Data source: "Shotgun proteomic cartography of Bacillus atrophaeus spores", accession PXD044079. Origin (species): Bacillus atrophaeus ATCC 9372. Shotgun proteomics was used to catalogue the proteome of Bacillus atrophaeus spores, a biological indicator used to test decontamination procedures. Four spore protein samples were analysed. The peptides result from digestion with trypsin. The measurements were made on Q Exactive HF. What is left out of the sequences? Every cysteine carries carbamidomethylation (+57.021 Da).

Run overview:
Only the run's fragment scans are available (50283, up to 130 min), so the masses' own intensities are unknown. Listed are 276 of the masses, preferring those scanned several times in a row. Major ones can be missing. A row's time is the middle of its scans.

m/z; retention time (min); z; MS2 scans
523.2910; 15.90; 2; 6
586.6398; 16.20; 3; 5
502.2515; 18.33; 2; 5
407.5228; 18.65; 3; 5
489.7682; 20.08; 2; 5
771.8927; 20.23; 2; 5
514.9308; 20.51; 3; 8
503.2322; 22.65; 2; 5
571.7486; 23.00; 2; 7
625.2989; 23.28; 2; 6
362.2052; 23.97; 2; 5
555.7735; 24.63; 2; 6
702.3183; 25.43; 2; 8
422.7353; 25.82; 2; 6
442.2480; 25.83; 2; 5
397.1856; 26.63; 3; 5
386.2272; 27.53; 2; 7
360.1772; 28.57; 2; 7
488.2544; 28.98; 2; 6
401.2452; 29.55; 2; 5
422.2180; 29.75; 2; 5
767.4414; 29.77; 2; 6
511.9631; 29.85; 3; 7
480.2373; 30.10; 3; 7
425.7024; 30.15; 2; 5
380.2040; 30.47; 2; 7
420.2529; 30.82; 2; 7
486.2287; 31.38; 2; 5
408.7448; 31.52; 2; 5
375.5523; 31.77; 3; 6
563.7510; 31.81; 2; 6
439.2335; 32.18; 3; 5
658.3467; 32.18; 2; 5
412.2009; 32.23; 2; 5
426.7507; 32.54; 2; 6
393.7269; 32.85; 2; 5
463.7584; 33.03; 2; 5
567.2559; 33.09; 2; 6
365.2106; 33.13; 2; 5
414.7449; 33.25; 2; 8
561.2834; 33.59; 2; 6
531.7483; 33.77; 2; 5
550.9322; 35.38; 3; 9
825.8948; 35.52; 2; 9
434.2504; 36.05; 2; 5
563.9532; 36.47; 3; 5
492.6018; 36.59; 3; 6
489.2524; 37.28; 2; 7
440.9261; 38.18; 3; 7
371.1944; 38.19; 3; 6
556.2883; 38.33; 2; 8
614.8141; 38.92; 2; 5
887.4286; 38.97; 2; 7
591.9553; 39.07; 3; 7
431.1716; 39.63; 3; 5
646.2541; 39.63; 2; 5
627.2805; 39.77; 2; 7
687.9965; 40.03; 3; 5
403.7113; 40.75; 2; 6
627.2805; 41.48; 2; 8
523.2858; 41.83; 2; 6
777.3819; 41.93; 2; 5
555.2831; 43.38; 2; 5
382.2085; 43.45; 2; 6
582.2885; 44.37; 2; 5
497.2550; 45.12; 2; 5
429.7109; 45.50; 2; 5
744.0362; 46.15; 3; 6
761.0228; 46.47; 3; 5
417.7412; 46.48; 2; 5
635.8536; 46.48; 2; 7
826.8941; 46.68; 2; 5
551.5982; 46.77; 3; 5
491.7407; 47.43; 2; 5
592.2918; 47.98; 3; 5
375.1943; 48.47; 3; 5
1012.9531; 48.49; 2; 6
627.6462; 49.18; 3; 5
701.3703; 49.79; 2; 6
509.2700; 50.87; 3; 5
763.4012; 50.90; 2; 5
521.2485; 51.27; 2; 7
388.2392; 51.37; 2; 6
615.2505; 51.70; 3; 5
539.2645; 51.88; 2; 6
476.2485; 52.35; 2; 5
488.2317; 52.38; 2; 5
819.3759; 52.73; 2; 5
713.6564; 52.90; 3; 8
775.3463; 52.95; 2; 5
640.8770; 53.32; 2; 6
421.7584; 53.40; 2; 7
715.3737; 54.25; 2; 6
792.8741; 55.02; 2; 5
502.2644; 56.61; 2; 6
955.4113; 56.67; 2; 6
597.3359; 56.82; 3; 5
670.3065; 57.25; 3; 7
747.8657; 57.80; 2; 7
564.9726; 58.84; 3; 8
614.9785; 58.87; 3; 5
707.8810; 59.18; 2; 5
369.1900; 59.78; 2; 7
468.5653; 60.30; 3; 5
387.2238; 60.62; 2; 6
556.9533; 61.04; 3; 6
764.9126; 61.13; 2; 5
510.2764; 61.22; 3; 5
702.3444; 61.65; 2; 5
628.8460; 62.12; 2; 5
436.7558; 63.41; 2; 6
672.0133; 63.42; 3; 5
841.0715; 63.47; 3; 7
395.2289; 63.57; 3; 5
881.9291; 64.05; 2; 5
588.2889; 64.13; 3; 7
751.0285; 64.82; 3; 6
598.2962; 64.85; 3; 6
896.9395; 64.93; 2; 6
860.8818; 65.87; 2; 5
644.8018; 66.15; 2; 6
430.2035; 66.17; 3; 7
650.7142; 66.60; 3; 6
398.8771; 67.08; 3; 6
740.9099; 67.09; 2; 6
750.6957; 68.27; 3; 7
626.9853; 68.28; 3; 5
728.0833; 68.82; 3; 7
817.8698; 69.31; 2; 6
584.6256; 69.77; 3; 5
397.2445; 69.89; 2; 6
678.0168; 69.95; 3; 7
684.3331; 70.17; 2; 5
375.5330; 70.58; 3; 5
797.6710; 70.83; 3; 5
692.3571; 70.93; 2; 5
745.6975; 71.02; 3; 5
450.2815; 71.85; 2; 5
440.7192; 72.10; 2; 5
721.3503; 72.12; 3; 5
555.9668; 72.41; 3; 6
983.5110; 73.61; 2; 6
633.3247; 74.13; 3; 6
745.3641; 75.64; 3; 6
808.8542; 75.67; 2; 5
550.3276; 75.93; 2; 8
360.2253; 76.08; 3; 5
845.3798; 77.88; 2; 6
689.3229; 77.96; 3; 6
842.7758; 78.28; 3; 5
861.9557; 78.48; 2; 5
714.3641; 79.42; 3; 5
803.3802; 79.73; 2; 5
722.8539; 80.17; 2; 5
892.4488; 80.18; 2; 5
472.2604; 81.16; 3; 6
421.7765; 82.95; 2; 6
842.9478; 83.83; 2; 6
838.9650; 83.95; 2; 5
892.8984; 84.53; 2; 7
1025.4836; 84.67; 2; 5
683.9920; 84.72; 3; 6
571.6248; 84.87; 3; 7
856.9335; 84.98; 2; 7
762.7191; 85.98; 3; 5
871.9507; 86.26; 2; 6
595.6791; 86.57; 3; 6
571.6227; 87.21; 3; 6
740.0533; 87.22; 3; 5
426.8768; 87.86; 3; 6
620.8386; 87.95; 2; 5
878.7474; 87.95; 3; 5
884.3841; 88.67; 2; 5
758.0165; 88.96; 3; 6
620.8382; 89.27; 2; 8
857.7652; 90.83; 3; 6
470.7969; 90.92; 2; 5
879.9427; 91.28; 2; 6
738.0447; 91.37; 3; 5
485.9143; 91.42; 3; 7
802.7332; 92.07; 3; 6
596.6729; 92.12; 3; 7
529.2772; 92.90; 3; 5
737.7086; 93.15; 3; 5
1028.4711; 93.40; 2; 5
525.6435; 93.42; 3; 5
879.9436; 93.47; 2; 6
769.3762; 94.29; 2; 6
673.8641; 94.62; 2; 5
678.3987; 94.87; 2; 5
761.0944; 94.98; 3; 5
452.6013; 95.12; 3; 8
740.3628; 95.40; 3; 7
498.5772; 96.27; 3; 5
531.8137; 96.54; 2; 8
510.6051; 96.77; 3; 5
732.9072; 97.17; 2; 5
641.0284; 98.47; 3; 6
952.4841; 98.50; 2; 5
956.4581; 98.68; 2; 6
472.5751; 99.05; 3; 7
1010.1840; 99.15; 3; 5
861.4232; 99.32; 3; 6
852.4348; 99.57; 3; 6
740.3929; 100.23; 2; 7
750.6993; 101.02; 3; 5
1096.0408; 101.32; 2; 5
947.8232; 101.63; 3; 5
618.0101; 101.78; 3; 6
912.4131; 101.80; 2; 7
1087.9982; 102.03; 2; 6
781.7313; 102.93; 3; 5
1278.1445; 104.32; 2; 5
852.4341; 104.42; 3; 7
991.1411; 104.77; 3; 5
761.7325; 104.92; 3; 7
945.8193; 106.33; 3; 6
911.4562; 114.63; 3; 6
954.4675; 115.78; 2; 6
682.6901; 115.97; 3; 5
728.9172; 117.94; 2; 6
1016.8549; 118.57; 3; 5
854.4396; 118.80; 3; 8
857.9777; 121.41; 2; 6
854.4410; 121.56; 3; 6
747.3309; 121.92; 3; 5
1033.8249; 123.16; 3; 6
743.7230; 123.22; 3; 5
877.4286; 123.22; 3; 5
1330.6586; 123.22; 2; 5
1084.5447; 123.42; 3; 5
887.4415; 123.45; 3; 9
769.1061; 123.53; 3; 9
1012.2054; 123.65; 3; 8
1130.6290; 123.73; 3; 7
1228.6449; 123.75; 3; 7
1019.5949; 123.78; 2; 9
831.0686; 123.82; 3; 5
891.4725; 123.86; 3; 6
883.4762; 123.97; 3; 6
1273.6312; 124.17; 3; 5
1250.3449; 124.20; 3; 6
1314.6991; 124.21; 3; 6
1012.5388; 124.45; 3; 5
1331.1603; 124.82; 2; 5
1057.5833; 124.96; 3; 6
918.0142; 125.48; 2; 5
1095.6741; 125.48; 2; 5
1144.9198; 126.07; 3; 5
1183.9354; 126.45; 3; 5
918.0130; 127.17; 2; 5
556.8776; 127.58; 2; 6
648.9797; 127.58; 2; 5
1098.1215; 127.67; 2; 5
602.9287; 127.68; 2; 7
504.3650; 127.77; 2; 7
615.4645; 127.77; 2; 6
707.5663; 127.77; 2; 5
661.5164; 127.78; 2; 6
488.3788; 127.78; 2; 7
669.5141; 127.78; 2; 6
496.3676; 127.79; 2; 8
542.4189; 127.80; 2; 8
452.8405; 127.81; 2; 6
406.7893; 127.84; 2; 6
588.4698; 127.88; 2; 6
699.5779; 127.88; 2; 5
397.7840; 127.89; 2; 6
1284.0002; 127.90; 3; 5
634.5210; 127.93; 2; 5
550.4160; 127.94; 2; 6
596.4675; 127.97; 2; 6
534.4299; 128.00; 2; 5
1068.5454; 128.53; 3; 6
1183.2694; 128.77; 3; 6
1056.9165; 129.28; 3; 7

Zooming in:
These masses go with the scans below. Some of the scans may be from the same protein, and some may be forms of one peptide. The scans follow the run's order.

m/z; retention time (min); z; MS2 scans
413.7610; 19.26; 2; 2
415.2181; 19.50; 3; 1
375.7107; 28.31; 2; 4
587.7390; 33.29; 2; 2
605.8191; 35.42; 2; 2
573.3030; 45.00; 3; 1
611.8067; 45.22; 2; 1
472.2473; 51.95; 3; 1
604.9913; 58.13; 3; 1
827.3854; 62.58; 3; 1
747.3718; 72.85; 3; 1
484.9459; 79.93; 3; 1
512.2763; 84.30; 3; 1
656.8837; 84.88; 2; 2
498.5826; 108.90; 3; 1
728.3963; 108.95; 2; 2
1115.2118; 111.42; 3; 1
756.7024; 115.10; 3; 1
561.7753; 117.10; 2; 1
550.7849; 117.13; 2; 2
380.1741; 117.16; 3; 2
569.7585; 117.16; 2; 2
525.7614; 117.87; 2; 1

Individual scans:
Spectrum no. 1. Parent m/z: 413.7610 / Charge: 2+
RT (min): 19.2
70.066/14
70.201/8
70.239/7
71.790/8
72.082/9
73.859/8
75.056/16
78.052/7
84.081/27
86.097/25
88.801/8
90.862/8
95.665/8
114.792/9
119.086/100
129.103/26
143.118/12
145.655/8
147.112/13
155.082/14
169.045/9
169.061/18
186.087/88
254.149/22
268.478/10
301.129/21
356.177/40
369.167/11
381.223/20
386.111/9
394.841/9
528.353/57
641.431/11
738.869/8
Annotated peaks: 147.112 = y1 +K; 528.353 = y5; 641.431 = y6 +I; 186.087 = b2 +GQ; 129.103 = y1-H2O; 169.061 = b2-NH3; 254.149 = int. PGV; 70.066 = immonium P; 72.082 = immonium V; 84.081 = immonium K-NH3; 86.097 = immonium L/I
Possible identities:
1) GQIPGVKK - 90%
From: Small ribosomal subunit protein uS14 (rpsN, A0ABM5LUA6)

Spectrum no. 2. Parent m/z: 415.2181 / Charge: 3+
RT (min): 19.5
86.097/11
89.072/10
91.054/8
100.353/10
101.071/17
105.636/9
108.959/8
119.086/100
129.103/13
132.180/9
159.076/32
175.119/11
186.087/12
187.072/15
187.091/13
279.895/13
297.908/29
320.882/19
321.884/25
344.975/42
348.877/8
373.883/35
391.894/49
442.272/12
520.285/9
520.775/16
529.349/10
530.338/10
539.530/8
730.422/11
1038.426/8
Annotated peaks: 175.119 = y1 +R; 530.338 = y4 +QVK; 730.422 = y6 +AE; 187.072 = b2 +DA; 520.285 = y9-H2O(2+); 520.775 = y9-NH3(2+); 159.076 = a2; 101.071 = immonium Q
Possible identities:
1) DAQAQAEQVKR - 90%
From: YtxH domain-containing protein (BATR1942_12695, A0ABM5M045)

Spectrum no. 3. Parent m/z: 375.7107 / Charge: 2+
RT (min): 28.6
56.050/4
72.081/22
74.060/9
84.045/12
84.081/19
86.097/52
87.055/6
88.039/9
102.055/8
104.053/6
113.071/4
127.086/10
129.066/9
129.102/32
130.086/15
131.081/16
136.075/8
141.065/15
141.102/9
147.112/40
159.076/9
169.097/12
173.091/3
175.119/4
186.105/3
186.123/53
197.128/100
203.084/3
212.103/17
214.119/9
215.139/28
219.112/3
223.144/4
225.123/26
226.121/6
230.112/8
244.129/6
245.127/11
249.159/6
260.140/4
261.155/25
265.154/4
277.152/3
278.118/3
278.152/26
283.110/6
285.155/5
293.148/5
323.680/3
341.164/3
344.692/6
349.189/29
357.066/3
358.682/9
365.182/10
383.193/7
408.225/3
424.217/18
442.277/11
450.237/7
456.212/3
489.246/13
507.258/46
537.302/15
Annotated peaks: 147.112 = y1 +K; 424.217 = y3 +NY; 537.302 = y4 +L; 214.119 = b3 +AAA; 129.102 = y1-H2O; 130.086 = y1-NH3; 293.148 = y2-NH3; 186.123 = a3; 84.081 = immonium K-NH3; 86.097 = immonium L/I; 87.055 = immonium N; 136.075 = immonium Y
Possible identities:
1) AAALNYK - 35%
From: Protein involved in maturation of the outermost layer of the spore (BATR1942_08625, A0ABM5LXK2), if the peptide is right

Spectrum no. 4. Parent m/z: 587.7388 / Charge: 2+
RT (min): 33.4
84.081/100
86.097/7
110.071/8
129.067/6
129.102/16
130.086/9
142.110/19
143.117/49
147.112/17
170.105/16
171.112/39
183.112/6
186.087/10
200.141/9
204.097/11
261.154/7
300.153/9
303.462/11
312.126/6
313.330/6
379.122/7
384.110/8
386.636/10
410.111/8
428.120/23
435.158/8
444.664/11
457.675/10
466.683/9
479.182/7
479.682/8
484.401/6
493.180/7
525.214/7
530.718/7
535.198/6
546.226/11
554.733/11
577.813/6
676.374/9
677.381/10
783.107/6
Annotated peaks: no assignments
Possible identities: no confident match

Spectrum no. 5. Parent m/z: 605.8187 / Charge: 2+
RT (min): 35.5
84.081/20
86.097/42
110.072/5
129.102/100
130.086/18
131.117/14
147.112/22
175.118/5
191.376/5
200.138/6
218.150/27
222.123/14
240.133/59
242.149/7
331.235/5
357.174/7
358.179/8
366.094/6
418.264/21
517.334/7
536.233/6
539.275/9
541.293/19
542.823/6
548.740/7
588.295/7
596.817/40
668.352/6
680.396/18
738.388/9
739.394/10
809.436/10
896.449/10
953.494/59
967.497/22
Annotated peaks: 147.112 = y1 +K; 218.150 = y2 +A; 331.235 = y3 +I; 418.264 = y4 +S; 517.334 = y5 +V; 680.396 = y6 +Y; 809.436 = y7 +E; 953.494 = y9 +GS; 541.293 = y10(2+) +K; 129.102 = y1-H2O; 130.086 = y1-NH3; 200.138 = y2-H2O; 240.133 = b2-H2O; 596.817 = prec-H2O(2+); 84.081 = immonium K-NH3; 86.097 = immonium L/I
Possible identities:
1) EKGSEYVSIAK - 99%
From: YtxH domain-containing protein (BATR1942_12695, A0ABM5M045)

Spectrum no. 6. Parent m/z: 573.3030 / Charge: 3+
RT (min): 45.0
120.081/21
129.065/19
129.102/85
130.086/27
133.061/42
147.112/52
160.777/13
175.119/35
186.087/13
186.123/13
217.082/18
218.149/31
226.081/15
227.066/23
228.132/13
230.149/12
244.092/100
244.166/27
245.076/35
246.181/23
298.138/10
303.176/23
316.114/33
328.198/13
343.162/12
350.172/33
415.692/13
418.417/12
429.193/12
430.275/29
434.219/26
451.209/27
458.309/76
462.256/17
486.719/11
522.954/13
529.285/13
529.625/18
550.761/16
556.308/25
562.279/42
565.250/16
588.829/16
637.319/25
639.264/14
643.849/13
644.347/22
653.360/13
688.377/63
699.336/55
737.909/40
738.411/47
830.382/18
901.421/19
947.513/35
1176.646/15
Annotated peaks: 147.112 = y1 +K; 246.181 = y2 +V; 462.256 = y4 +SE; 947.513 = y8; 1176.646 = y10 +TK; 588.829 = y10(2+); 688.377 = y12(2+) +AQ; 737.909 = y13(2+) +V; 244.092 = b2 +DQ; 343.162 = b3 +V; 129.102 = y1-H2O; 130.086 = y1-NH3; 643.849 = y11-H2O(2+); 644.347 = y11-NH3(2+); 226.081 = b2-H2O; 227.066 = b2-NH3; 738.411 = y13(2+) iso1
Possible identities:
1) DQVAQTKDEIKSEVK - 99%
From: YtxH domain-containing protein (BATR1942_12695, A0ABM5M045)

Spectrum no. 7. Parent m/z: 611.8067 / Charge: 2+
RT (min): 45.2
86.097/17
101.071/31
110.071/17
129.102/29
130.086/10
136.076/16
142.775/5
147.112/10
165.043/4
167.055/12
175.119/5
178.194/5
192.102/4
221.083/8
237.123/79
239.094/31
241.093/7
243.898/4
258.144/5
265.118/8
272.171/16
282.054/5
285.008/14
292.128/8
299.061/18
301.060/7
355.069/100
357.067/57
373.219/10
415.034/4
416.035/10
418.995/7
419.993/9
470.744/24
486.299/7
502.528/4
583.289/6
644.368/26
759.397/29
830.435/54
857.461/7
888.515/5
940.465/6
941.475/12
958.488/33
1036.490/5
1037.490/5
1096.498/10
Annotated peaks: 175.119 = y1 +R; 272.171 = y2 +P; 373.219 = y3 +T; 486.299 = y4 +L; 644.368 = y6 +GT; 759.397 = y7 +D; 830.435 = y8 +A; 958.488 = y9 +Q; 265.118 = b2 +TY; 941.475 = y9-NH3; 470.744 = y9-H2O(2+); 237.123 = a2; 292.128 = int. YQ; 86.097 = immonium L/I; 101.071 = immonium Q; 136.076 = immonium Y
Possible identities:
1) TYQADGTLTPR - 99%
From: 5-oxoprolinase subunit A (pxpA, A0ABM5M4J7)

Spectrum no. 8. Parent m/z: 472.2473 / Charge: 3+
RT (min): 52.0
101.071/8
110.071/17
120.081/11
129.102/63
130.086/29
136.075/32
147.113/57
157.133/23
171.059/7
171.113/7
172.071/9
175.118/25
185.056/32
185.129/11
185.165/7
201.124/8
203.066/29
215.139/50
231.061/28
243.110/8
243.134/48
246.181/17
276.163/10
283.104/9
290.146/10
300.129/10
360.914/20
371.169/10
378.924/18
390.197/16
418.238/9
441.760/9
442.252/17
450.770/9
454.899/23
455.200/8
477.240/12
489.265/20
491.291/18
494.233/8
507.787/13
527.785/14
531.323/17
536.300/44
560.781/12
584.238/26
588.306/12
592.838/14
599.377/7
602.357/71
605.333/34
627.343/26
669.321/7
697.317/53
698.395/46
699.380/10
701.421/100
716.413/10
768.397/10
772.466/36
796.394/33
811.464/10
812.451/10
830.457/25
Annotated peaks: 175.118 = y1 +R; 290.146 = y2 +D; 418.238 = y3 +K; 531.323 = y4 +L; 602.357 = y5 +A; 701.421 = y6 +V; 772.466 = y7 +A; 450.770 = y8(2+) +Q; 507.787 = y9(2+) +N; 536.300 = y10(2+) +G; 592.838 = y11(2+) +L; 231.061 = b2 +DD; 441.760 = y8-H2O(2+); 442.252 = y8-NH3(2+); 527.785 = y10-NH3(2+); 203.066 = a2; 300.129 = int. GNQ; 371.169 = int. GNQA; 101.071 = immonium Q
Possible identities:
1) DDLGNQAVALKDR - 99%
From: YtxH domain-containing protein (BATR1942_12695, A0ABM5M045)

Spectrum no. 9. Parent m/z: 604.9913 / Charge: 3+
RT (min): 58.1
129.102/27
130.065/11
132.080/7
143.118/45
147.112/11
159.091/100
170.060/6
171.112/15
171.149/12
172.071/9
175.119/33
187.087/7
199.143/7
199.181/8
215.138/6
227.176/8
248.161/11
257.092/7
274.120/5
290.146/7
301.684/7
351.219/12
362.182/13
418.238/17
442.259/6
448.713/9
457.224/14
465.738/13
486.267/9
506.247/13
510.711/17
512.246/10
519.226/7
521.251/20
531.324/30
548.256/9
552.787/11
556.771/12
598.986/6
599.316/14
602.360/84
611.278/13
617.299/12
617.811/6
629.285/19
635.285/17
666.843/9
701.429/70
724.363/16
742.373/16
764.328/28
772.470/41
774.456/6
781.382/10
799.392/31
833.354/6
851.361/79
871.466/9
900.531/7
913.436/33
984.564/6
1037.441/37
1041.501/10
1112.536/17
Against scan 8, this peptide measures about 398.23 Da heavier. The peaks in common include scan 8's y1, y2, y3, y4, y5, y6 and y7. Moved by the same mass: that scan's b2 to 629.285 (b5 here).
Annotated peaks: 175.119 = y1 +R; 290.146 = y2 +D; 418.238 = y3 +K; 531.324 = y4 +L; 602.360 = y5 +A; 301.684 = y5(2+); 701.429 = y6 +V; 351.219 = y6(2+); 772.470 = y7 +A; 900.531 = y8 +Q; 629.285 = b5; 742.373 = b6 +L; 799.392 = b7 +G; 913.436 = b8 +N; 457.224 = b8(2+); 1041.501 = b9 +Q; 521.251 = b9(2+); 1112.536 = b10 +A; 556.771 = b10(2+); 442.259 = y8-NH3(2+); 611.278 = b5-H2O; 724.363 = b6-H2O; 781.382 = b7-H2O; 448.713 = b8-NH3(2+); 512.246 = b9-H2O(2+); 548.256 = b10-NH3(2+); 215.138 = a2; 598.986 = prec-H2O(3+); 599.316 = prec-NH3(3+); 172.071 = int. GN
Possible identities:
1) ELRDDLGNQAVALKDR - 99%
From: YtxH domain-containing protein (BATR1942_12695, A0ABM5M045)
Likely interfering peptide: GLWSEEEETK, 2+, precursor 604.28. Ions: 147.112 = y1; 171.112 = b2; 248.161 = y2; 506.247 = y4; 635.285 = y5; 764.328 = y6; 851.361 = y7; 1037.441 = y8

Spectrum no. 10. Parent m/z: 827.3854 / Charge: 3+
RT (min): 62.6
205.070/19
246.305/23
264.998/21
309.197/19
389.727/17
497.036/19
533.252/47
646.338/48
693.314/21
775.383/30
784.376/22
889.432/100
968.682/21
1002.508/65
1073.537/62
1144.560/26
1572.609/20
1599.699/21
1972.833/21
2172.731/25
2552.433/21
Annotated peaks: 533.252 = y5; 646.338 = y6 +L; 775.383 = y7 +E; 889.432 = y8 +N; 1002.508 = y9 +L; 1073.537 = y10 +A
Possible identities:
1) SKNTTDTANSDSNAALNELGEEAK - 90%
From: YtxH domain-containing protein (BATR1942_12695, A0ABM5M045)

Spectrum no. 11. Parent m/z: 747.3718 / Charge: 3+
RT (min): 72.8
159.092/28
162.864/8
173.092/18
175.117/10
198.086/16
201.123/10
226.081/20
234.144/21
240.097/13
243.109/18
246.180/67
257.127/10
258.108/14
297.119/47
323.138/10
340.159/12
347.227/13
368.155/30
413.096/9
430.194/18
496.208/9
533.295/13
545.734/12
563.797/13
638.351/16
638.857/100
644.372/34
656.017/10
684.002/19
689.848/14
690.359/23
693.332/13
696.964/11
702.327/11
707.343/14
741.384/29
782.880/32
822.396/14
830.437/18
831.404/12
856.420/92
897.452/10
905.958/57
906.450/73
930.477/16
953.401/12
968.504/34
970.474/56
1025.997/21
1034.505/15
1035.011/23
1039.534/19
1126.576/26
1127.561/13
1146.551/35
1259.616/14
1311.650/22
Relative to scan 7, this peptide measures about 1017.49 Da heavier. Recurring here: scan 7's y1, y6 and y8.
Annotated peaks: 175.117 = y1 +R; 644.372 = y6; 830.437 = y8 +AD; 689.848 = y12(2+); 782.880 = y14(2+) +AD; 856.420 = y15(2+) +F; 905.958 = y16(2+) +V; 970.474 = y17(2+) +E; 1034.505 = y18(2+) +Q; 173.092 = b2 +TA; 430.194 = b4 +QE; 741.384 = y7-H2O; 897.452 = y16-NH3(2+); 1025.997 = y18-NH3(2+); 1035.011 = y18(2+) iso1
Possible identities:
1) TAQEVFADRTYQADGTLTPR - 90%
From: 5-oxoprolinase subunit A (pxpA, A0ABM5M4J7)

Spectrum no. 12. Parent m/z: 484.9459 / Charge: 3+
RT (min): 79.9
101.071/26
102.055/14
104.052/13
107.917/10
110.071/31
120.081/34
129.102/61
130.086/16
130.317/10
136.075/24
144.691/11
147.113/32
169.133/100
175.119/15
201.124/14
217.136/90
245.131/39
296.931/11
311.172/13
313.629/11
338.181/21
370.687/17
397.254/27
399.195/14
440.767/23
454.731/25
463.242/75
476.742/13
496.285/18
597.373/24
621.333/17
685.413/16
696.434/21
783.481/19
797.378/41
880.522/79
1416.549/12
Annotated peaks: 147.113 = y1 +K; 397.254 = y3 +HI; 597.373 = y5 +SL; 696.434 = y6 +V; 783.481 = y7 +S; 880.522 = y8 +P; 440.767 = y8(2+); 245.131 = b2 +LM; 129.102 = y1-H2O; 130.086 = y1-NH3; 496.285 = y9-NH3(2+); 217.136 = a2; 201.124 = int. IS; 338.181 = int. SLH; 621.333 = int. PSVSLH; 101.071 = immonium Q; 104.052 = immonium M; 110.071 = immonium H
Possible identities:
1) LMISQPSVSLHIK - 99%
From: Regulator of sulfur assimilation CysL, activates cysJI expression (BATR1942_16780, A0ABN3ZE00)

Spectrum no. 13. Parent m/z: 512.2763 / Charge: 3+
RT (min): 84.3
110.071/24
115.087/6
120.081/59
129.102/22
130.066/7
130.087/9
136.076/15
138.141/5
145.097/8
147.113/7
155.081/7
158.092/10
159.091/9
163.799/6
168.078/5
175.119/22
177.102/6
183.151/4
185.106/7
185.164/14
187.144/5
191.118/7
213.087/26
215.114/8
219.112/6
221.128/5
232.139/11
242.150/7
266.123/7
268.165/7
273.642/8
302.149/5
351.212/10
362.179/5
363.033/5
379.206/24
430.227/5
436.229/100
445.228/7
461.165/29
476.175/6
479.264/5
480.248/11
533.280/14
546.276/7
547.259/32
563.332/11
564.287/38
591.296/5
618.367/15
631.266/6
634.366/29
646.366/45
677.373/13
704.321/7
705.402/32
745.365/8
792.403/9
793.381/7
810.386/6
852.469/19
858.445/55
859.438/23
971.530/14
Annotated peaks: 175.119 = y1 +R; 232.139 = y2 +G; 436.229 = y4 +GF; 564.287 = y5 +Q; 677.373 = y6 +L; 792.403 = y7 +D; 445.228 = y8(2+) +P; 242.150 = b3 +IGA; 379.206 = b4 +H; 533.280 = b6 +PG; 646.366 = b7 +L; 858.445 = b9 +PD; 971.530 = b10 +L; 158.092 = y1-NH3; 215.114 = y2-NH3; 362.179 = y3-NH3; 547.259 = y5-NH3; 351.212 = a4; 618.367 = a7; 155.081 = int. PG; 213.087 = int. PD; 266.123 = int. GAH; 268.165 = int. PGL; 480.248 = int. PGLPD; 110.071 = immonium H; 120.081 = immonium F
Possible identities:
1) IGAHPGLPDLQGFGR - 99%
From: 5-oxoprolinase subunit A (pxpA, A0ABM5M4J7)

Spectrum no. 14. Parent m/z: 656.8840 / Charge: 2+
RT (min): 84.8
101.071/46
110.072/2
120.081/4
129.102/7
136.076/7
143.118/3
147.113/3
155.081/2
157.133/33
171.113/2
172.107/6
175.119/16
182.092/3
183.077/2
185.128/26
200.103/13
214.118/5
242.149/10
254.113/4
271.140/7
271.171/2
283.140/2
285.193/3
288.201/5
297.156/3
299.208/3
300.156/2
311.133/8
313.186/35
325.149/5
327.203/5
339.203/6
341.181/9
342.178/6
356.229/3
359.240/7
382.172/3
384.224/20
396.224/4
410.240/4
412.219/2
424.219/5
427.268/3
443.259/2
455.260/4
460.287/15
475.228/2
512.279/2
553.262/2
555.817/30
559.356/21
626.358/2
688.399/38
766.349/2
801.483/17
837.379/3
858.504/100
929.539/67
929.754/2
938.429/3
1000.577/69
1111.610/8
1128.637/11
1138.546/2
Annotated peaks: 175.119 = y1 +R; 288.201 = y2 +I; 359.240 = y3 +A; 460.287 = y4 +T; 559.356 = y5 +V; 688.399 = y6 +E; 801.483 = y7 +L; 858.504 = y8 +G; 929.539 = y9 +A; 1000.577 = y10 +A; 1128.637 = y11 +Q; 185.128 = b2 +AL; 313.186 = b3 +Q; 384.224 = b4 +A; 455.260 = b5 +A; 512.279 = b6 +G; 443.259 = y4-NH3; 1111.610 = y11-NH3; 555.817 = y11-H2O(2+); 157.133 = a2; 285.193 = a3; 356.229 = a4; 427.268 = a5; 143.118 = int. GL-CO; 171.113 = int. GL; 172.107 = int. QA-CO; 200.103 = int. QA; 242.149 = int. LQ; 271.140 = int. QAA; 300.156 = int. GLE; 101.071 = immonium Q
Possible identities:
1) ALQAAGLEVTAIR - 99%
From: Small ribosomal subunit protein uS11 (rpsK, A0ABN3ZL78)

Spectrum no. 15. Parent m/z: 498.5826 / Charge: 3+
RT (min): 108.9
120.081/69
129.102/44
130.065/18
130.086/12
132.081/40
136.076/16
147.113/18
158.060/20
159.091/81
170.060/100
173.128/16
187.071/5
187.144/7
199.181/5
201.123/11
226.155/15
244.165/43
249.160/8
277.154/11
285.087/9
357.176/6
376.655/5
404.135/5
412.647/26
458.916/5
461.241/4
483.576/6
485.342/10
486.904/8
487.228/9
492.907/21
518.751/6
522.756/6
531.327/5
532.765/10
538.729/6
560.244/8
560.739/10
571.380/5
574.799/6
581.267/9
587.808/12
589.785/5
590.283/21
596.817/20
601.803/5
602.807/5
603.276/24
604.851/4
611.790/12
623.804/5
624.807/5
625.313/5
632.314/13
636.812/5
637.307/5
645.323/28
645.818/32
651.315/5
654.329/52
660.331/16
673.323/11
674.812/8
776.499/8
Annotated peaks: 147.113 = y1 +K; 244.165 = y2 +P; 571.380 = y5 +ITI; 596.817 = y10(2+); 654.329 = y11(2+) +D; 129.102 = y1-H2O; 130.086 = y1-NH3; 226.155 = y2-H2O; 587.808 = y10-H2O(2+); 645.323 = y11-H2O(2+); 645.818 = y11-NH3(2+); 492.907 = prec-NH3(3+); 357.176 = int. DLQ; 159.091 = immonium W
Possible identities:
1) WDLQQDVITIPK plus a calcium ion in place of two protons (+37.947 Da), site not determined - 40%
From: Glyoxal/methylglyoxal reductase (BATR1942_14645, A0ABM5M157), if the peptide is right

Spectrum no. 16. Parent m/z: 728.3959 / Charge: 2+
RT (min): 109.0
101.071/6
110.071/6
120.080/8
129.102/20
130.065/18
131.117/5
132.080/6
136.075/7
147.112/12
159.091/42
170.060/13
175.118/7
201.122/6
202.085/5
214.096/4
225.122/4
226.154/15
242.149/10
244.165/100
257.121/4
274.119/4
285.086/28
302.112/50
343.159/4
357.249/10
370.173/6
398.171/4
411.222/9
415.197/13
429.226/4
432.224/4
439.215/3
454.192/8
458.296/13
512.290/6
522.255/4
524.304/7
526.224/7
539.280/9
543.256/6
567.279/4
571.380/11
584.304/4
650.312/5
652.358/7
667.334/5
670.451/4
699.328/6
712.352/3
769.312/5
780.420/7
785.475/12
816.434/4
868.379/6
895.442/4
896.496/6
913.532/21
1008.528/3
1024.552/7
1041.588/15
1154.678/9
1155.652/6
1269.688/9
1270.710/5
Annotated peaks: 147.112 = y1 +K; 244.165 = y2 +P; 357.249 = y3 +I; 458.296 = y4 +T; 571.380 = y5 +I; 670.451 = y6 +V; 785.475 = y7 +D; 913.532 = y8 +Q; 1041.588 = y9 +Q; 1154.678 = y10 +L; 302.112 = b2 +WD; 415.197 = b3 +L; 543.256 = b4 +Q; 129.102 = y1-H2O; 226.154 = y2-H2O; 512.290 = y9-H2O(2+); 526.224 = b4-NH3; 769.312 = b6-NH3; 868.379 = b7-NH3; 274.119 = a2; 242.149 = int. LQ; 343.159 = int. QDV; 101.071 = immonium Q; 159.091 = immonium W
Possible identities:
1) WDLQQDVITIPK - 99%
From: Glyoxal/methylglyoxal reductase (BATR1942_14645, A0ABM5M157)

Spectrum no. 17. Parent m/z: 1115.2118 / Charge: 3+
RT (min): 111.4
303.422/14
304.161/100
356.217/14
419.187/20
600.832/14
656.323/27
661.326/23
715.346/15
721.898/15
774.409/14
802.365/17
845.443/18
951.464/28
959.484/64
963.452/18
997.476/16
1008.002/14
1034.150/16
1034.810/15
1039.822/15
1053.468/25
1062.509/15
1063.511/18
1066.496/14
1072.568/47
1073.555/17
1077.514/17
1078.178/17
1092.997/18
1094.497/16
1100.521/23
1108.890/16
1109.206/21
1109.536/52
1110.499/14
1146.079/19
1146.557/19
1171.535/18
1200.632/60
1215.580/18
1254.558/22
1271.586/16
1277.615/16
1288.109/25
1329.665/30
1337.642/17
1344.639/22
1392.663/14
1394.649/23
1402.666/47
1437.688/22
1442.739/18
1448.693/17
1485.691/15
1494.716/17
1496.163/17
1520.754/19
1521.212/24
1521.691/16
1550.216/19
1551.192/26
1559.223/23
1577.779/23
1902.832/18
Annotated peaks: 304.161 = y2 +ER; 419.187 = y3 +D; 661.326 = y5 +NK; 774.409 = y6 +L; 845.443 = y7 +A; 959.484 = y8 +N; 1072.568 = y9 +I; 600.832 = y10(2+) +K; 721.898 = y12(2+) +IE; 951.464 = y16(2+); 1146.079 = y19(2+) +FEL; 1288.109 = y21(2+) +FD(na); 1344.639 = y22(2+) +I; 1437.688 = y24(2+) +AD; 1494.716 = y25(2+) +N; 1559.223 = y26(2+) +E; 1039.822 = y26(3+); 1077.514 = y27(3+) +I; 356.217 = b3 +IIE; 656.323 = b6 +NAD; 1053.468 = b9 +IFD(na); 1520.754 = b26(2+); 1485.691 = y25-H2O(2+); 1550.216 = y26-H2O(2+); 1109.206 = prec-H2O(3+); 1109.536 = prec-NH3(3+)
Possible identities:
1) IIENADIFDFELSQEDIEKINALNKDER with a sodium ion in place of a proton (+21.982 Da); the site is not settled - 90%
From: Glyoxal/methylglyoxal reductase (BATR1942_14645, A0ABM5M157)

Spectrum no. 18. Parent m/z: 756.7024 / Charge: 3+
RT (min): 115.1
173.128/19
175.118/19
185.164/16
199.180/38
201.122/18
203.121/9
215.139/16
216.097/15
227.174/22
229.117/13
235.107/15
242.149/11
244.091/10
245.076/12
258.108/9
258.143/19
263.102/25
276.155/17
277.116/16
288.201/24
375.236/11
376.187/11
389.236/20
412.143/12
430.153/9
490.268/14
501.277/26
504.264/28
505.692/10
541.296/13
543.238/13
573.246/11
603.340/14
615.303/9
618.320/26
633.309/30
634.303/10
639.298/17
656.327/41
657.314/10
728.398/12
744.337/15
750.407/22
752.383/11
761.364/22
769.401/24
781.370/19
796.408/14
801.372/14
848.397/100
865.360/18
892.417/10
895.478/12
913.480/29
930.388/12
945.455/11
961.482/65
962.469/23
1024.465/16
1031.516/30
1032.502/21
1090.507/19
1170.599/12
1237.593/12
Annotated peaks: 276.155 = y2 +EK; 389.236 = y3 +I; 504.264 = y4 +D; 633.309 = y5 +E; 761.364 = y6 +Q; 848.397 = y7 +S; 961.482 = y8 +L; 1090.507 = y9 +E; 1237.593 = y10 +F; 227.174 = b2 +II; 541.296 = b5 +ENA; 656.327 = b6 +D; 769.401 = b7 +I; 1031.516 = b9 +FD; 258.143 = y2-H2O; 615.303 = y5-H2O; 744.337 = y6-NH3; 639.298 = b6-NH3; 752.383 = b7-NH3; 199.180 = a2; 173.128 = int. LS-CO; 201.122 = int. LS; 216.097 = int. SQ; 229.117 = int. DI; 235.107 = int. FD-CO; 244.091 = int. EN; 245.076 = int. ED; 258.108 = int. QE; 263.102 = int. FD; 277.116 = int. FE; 376.187 = int. DIF; 430.153 = int. ENAD
Possible identities:
1) IIENADIFDFELSQEDIEK - 99%
From: Glyoxal/methylglyoxal reductase (BATR1942_14645, A0ABM5M157)

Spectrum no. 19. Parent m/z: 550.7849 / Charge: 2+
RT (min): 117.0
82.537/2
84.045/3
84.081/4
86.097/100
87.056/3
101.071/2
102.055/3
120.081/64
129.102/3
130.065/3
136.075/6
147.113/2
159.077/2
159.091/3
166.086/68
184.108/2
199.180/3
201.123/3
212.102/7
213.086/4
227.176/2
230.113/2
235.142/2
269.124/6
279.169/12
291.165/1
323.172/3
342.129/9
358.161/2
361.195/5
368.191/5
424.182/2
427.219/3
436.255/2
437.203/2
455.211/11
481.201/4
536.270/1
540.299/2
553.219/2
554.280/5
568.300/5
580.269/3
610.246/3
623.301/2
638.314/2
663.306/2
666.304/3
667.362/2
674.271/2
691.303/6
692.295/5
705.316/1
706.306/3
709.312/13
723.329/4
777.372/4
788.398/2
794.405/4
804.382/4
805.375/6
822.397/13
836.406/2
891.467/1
Annotated peaks: 166.086 = y1 +F; 279.169 = y2 +L; 368.191 = b4; 580.269 = b6 +PD; 709.312 = b7 +E; 822.397 = b8 +L; 691.303 = b7-H2O; 804.382 = b8-H2O; 805.375 = b8-NH3; 129.102 = a2; 794.405 = a8; 184.108 = int. PN-CO; 199.180 = int. LL-CO; 212.102 = int. PN; 213.086 = int. PD; 227.176 = int. LL; 269.124 = int. GPN; 342.129 = int. PDE; 358.161 = int. DEL; 424.182 = int. PNPD; 455.211 = int. PDEL; 553.219 = int. PNPDE; 568.300 = int. PDELL; 666.304 = int. PNPDEL; 84.045 = immonium E-H2O; 86.097 = immonium L/I; 87.056 = immonium N; 102.055 = immonium E; 120.081 = immonium F
Possible identities:
1) VGPNPDELLF - 99%
From: Glyoxal/methylglyoxal reductase (BATR1942_14645, A0ABM5M157)

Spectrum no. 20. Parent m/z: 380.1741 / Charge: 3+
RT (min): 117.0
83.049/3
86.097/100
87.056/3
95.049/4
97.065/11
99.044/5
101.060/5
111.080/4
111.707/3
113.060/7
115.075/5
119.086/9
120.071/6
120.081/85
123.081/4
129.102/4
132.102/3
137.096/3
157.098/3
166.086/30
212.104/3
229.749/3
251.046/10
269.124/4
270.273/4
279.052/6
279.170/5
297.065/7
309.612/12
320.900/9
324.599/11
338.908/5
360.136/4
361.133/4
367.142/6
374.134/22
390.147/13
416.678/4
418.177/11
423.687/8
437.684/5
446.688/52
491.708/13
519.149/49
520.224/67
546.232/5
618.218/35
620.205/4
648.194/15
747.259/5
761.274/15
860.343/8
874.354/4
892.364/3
Relative to scan 19, this peptide measures about 37.95 Da heavier. The peaks in common include that scan's y1 and y2. Moved by the same mass: that scan's b6 to 618.218, b7 to 747.259, b8 to 860.343.
Annotated peaks: 166.086 = y1 +F; 279.170 = y2 +L; 157.098 = b2 +VG; 618.218 = b6; 747.259 = b7 +E; 860.343 = b8 +L; 129.102 = a2; 269.124 = int. GPN; 86.097 = immonium L/I; 87.056 = immonium N; 120.081 = immonium F
Possible identities:
1) VGPNPDELLF, carrying a calcium ion in place of two protons (+37.947 Da) at an undetermined site - 70%
From: Glyoxal/methylglyoxal reductase (BATR1942_14645, A0ABM5M157), if the peptide is right

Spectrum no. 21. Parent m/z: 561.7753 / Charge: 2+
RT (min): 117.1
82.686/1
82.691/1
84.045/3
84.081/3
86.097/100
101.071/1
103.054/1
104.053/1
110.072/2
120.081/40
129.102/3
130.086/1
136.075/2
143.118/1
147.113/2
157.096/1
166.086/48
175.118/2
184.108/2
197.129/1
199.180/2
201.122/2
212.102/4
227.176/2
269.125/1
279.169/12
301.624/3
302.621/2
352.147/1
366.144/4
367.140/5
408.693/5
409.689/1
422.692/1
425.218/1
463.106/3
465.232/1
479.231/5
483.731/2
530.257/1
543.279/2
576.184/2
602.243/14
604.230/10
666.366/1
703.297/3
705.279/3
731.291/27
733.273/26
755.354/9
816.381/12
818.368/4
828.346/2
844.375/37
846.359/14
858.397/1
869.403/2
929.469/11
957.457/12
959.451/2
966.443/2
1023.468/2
Compared with scan 19, this peptide measures about 21.98 Da heavier. Shared peaks include scan 19's y1 and y2. Moved by the same mass: that scan's b7 to 731.291, b8 to 844.375.
Annotated peaks: 166.086 = y1 +F; 279.169 = y2 +L; 543.279 = y4 +E(na)L; 755.354 = y6 +PD; 869.403 = y7 +N; 966.443 = y8 +P; 1023.468 = y9 +G; 157.096 = b2 +VG; 731.291 = b7; 844.375 = b8 +L; 957.457 = b9 +L; 129.102 = a2; 703.297 = a7; 816.381 = a8; 929.469 = a9; 184.108 = int. PN-CO; 199.180 = int. LL-CO; 212.102 = int. PN; 227.176 = int. LL; 269.125 = int. GPN; 86.097 = immonium L/I; 120.081 = immonium F
Possible identities:
1) VGPNPDELLF with a sodium ion in place of a proton (+21.982 Da); the site is not settled - 90%
From: Glyoxal/methylglyoxal reductase (BATR1942_14645, A0ABM5M157)

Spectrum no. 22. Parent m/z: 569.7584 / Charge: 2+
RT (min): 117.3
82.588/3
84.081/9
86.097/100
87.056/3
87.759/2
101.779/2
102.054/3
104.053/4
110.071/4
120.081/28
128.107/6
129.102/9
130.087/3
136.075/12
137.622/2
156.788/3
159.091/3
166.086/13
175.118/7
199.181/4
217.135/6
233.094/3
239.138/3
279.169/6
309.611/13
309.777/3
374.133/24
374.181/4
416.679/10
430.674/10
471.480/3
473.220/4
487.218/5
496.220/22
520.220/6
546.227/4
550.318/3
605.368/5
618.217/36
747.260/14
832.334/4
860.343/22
Annotated peaks: 166.086 = y1 +F; 279.169 = y2 +L; 618.217 = b6; 747.260 = b7 +E; 860.343 = b8 +L; 129.102 = a2; 86.097 = immonium L/I; 87.056 = immonium N; 102.054 = immonium E; 120.081 = immonium F
Possible identities:
1) VGPNPDELLF and a calcium ion in place of two protons (+37.947 Da), position not fixed by the fragments - 40%
From: Glyoxal/methylglyoxal reductase (BATR1942_14645, A0ABM5M157), if the peptide is right

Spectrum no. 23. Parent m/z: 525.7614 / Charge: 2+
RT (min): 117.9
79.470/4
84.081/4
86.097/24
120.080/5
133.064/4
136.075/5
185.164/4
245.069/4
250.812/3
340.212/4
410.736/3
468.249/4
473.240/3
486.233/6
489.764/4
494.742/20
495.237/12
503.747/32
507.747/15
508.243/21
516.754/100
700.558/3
Annotated peaks: no assignments
Possible identities: no reliable match

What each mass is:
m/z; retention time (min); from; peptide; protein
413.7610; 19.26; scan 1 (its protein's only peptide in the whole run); GQIPGVKK; rpsN (rests on one peptide)
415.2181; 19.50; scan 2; DAQAQAEQVKR; YtxH domain-containing protein (A0ABM5M045)
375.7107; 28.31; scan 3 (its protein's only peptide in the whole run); AAALNYK (only a guess); Protein involved in maturation of the outermost layer of the spore (A0ABM5LXK2), if the peptide is right (rests on one peptide)
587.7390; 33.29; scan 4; no label; -
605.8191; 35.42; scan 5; EKGSEYVSIAK; YtxH domain-containing protein (A0ABM5M045)
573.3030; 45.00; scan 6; DQVAQTKDEIKSEVK; YtxH domain-containing protein (A0ABM5M045)
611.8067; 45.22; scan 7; TYQADGTLTPR; pxpA
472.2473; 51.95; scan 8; DDLGNQAVALKDR; YtxH domain-containing protein (A0ABM5M045)
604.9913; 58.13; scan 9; ELRDDLGNQAVALKDR; YtxH domain-containing protein (A0ABM5M045)
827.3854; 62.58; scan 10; SKNTTDTANSDSNAALNELGEEAK; YtxH domain-containing protein (A0ABM5M045)
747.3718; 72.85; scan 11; TAQEVFADRTYQADGTLTPR; pxpA
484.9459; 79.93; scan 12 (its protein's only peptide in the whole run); LMISQPSVSLHIK; Regulator of sulfur assimilation CysL, activates cysJI expression (A0ABN3ZE00) (rests on one peptide)
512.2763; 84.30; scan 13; IGAHPGLPDLQGFGR; pxpA
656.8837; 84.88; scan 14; ALQAAGLEVTAIR; rpsK
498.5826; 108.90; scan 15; WDLQQDVITIPK, carrying a calcium ion in place of two protons (+37.947 Da) at an undetermined site (only a guess); Glyoxal/methylglyoxal reductase (A0ABM5M157), if the peptide is right
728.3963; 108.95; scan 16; WDLQQDVITIPK; Glyoxal/methylglyoxal reductase (A0ABM5M157)
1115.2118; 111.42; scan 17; IIENADIFDFELSQEDIEKINALNKDER, carrying a sodium ion in place of a proton (+21.982 Da) at an undetermined site; Glyoxal/methylglyoxal reductase (A0ABM5M157)
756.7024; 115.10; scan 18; IIENADIFDFELSQEDIEK; Glyoxal/methylglyoxal reductase (A0ABM5M157)
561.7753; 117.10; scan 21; VGPNPDELLF, carrying a sodium ion in place of a proton (+21.982 Da) at an undetermined site; Glyoxal/methylglyoxal reductase (A0ABM5M157)
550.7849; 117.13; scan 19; VGPNPDELLF; Glyoxal/methylglyoxal reductase (A0ABM5M157)
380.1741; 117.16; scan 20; VGPNPDELLF with a calcium ion in place of two protons (+37.947 Da) (unlocalised) (uncertain); Glyoxal/methylglyoxal reductase (A0ABM5M157), if the peptide is right
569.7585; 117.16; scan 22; VGPNPDELLF with a calcium ion in place of two protons (+37.947 Da); the site is not settled (only a guess); Glyoxal/methylglyoxal reductase (A0ABM5M157), if the peptide is right
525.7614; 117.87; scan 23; no label; -

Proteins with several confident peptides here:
- Scans 2, 5, 6, 8, 9 and 10: 6 peptides of YtxH domain-containing protein (BATR1942_12695, A0ABM5M045). These scans cover residues 36-51, 61-71, 99-122 and 130-155 of its 155 residues.
- Scans 7, 11 and 13: 3 peptides of 5-oxoprolinase subunit A (pxpA, A0ABM5M4J7). These scans cover residues 60-74 and 161-180 of its 255 residues.
- Scans 16, 17, 18, 19 and 21: 4 peptides of Glyoxal/methylglyoxal reductase (BATR1942_14645, A0ABM5M157). These scans cover residues 221-232 and 239-276 of its 276 residues. Scans 15, 20 and 22 may belong here too.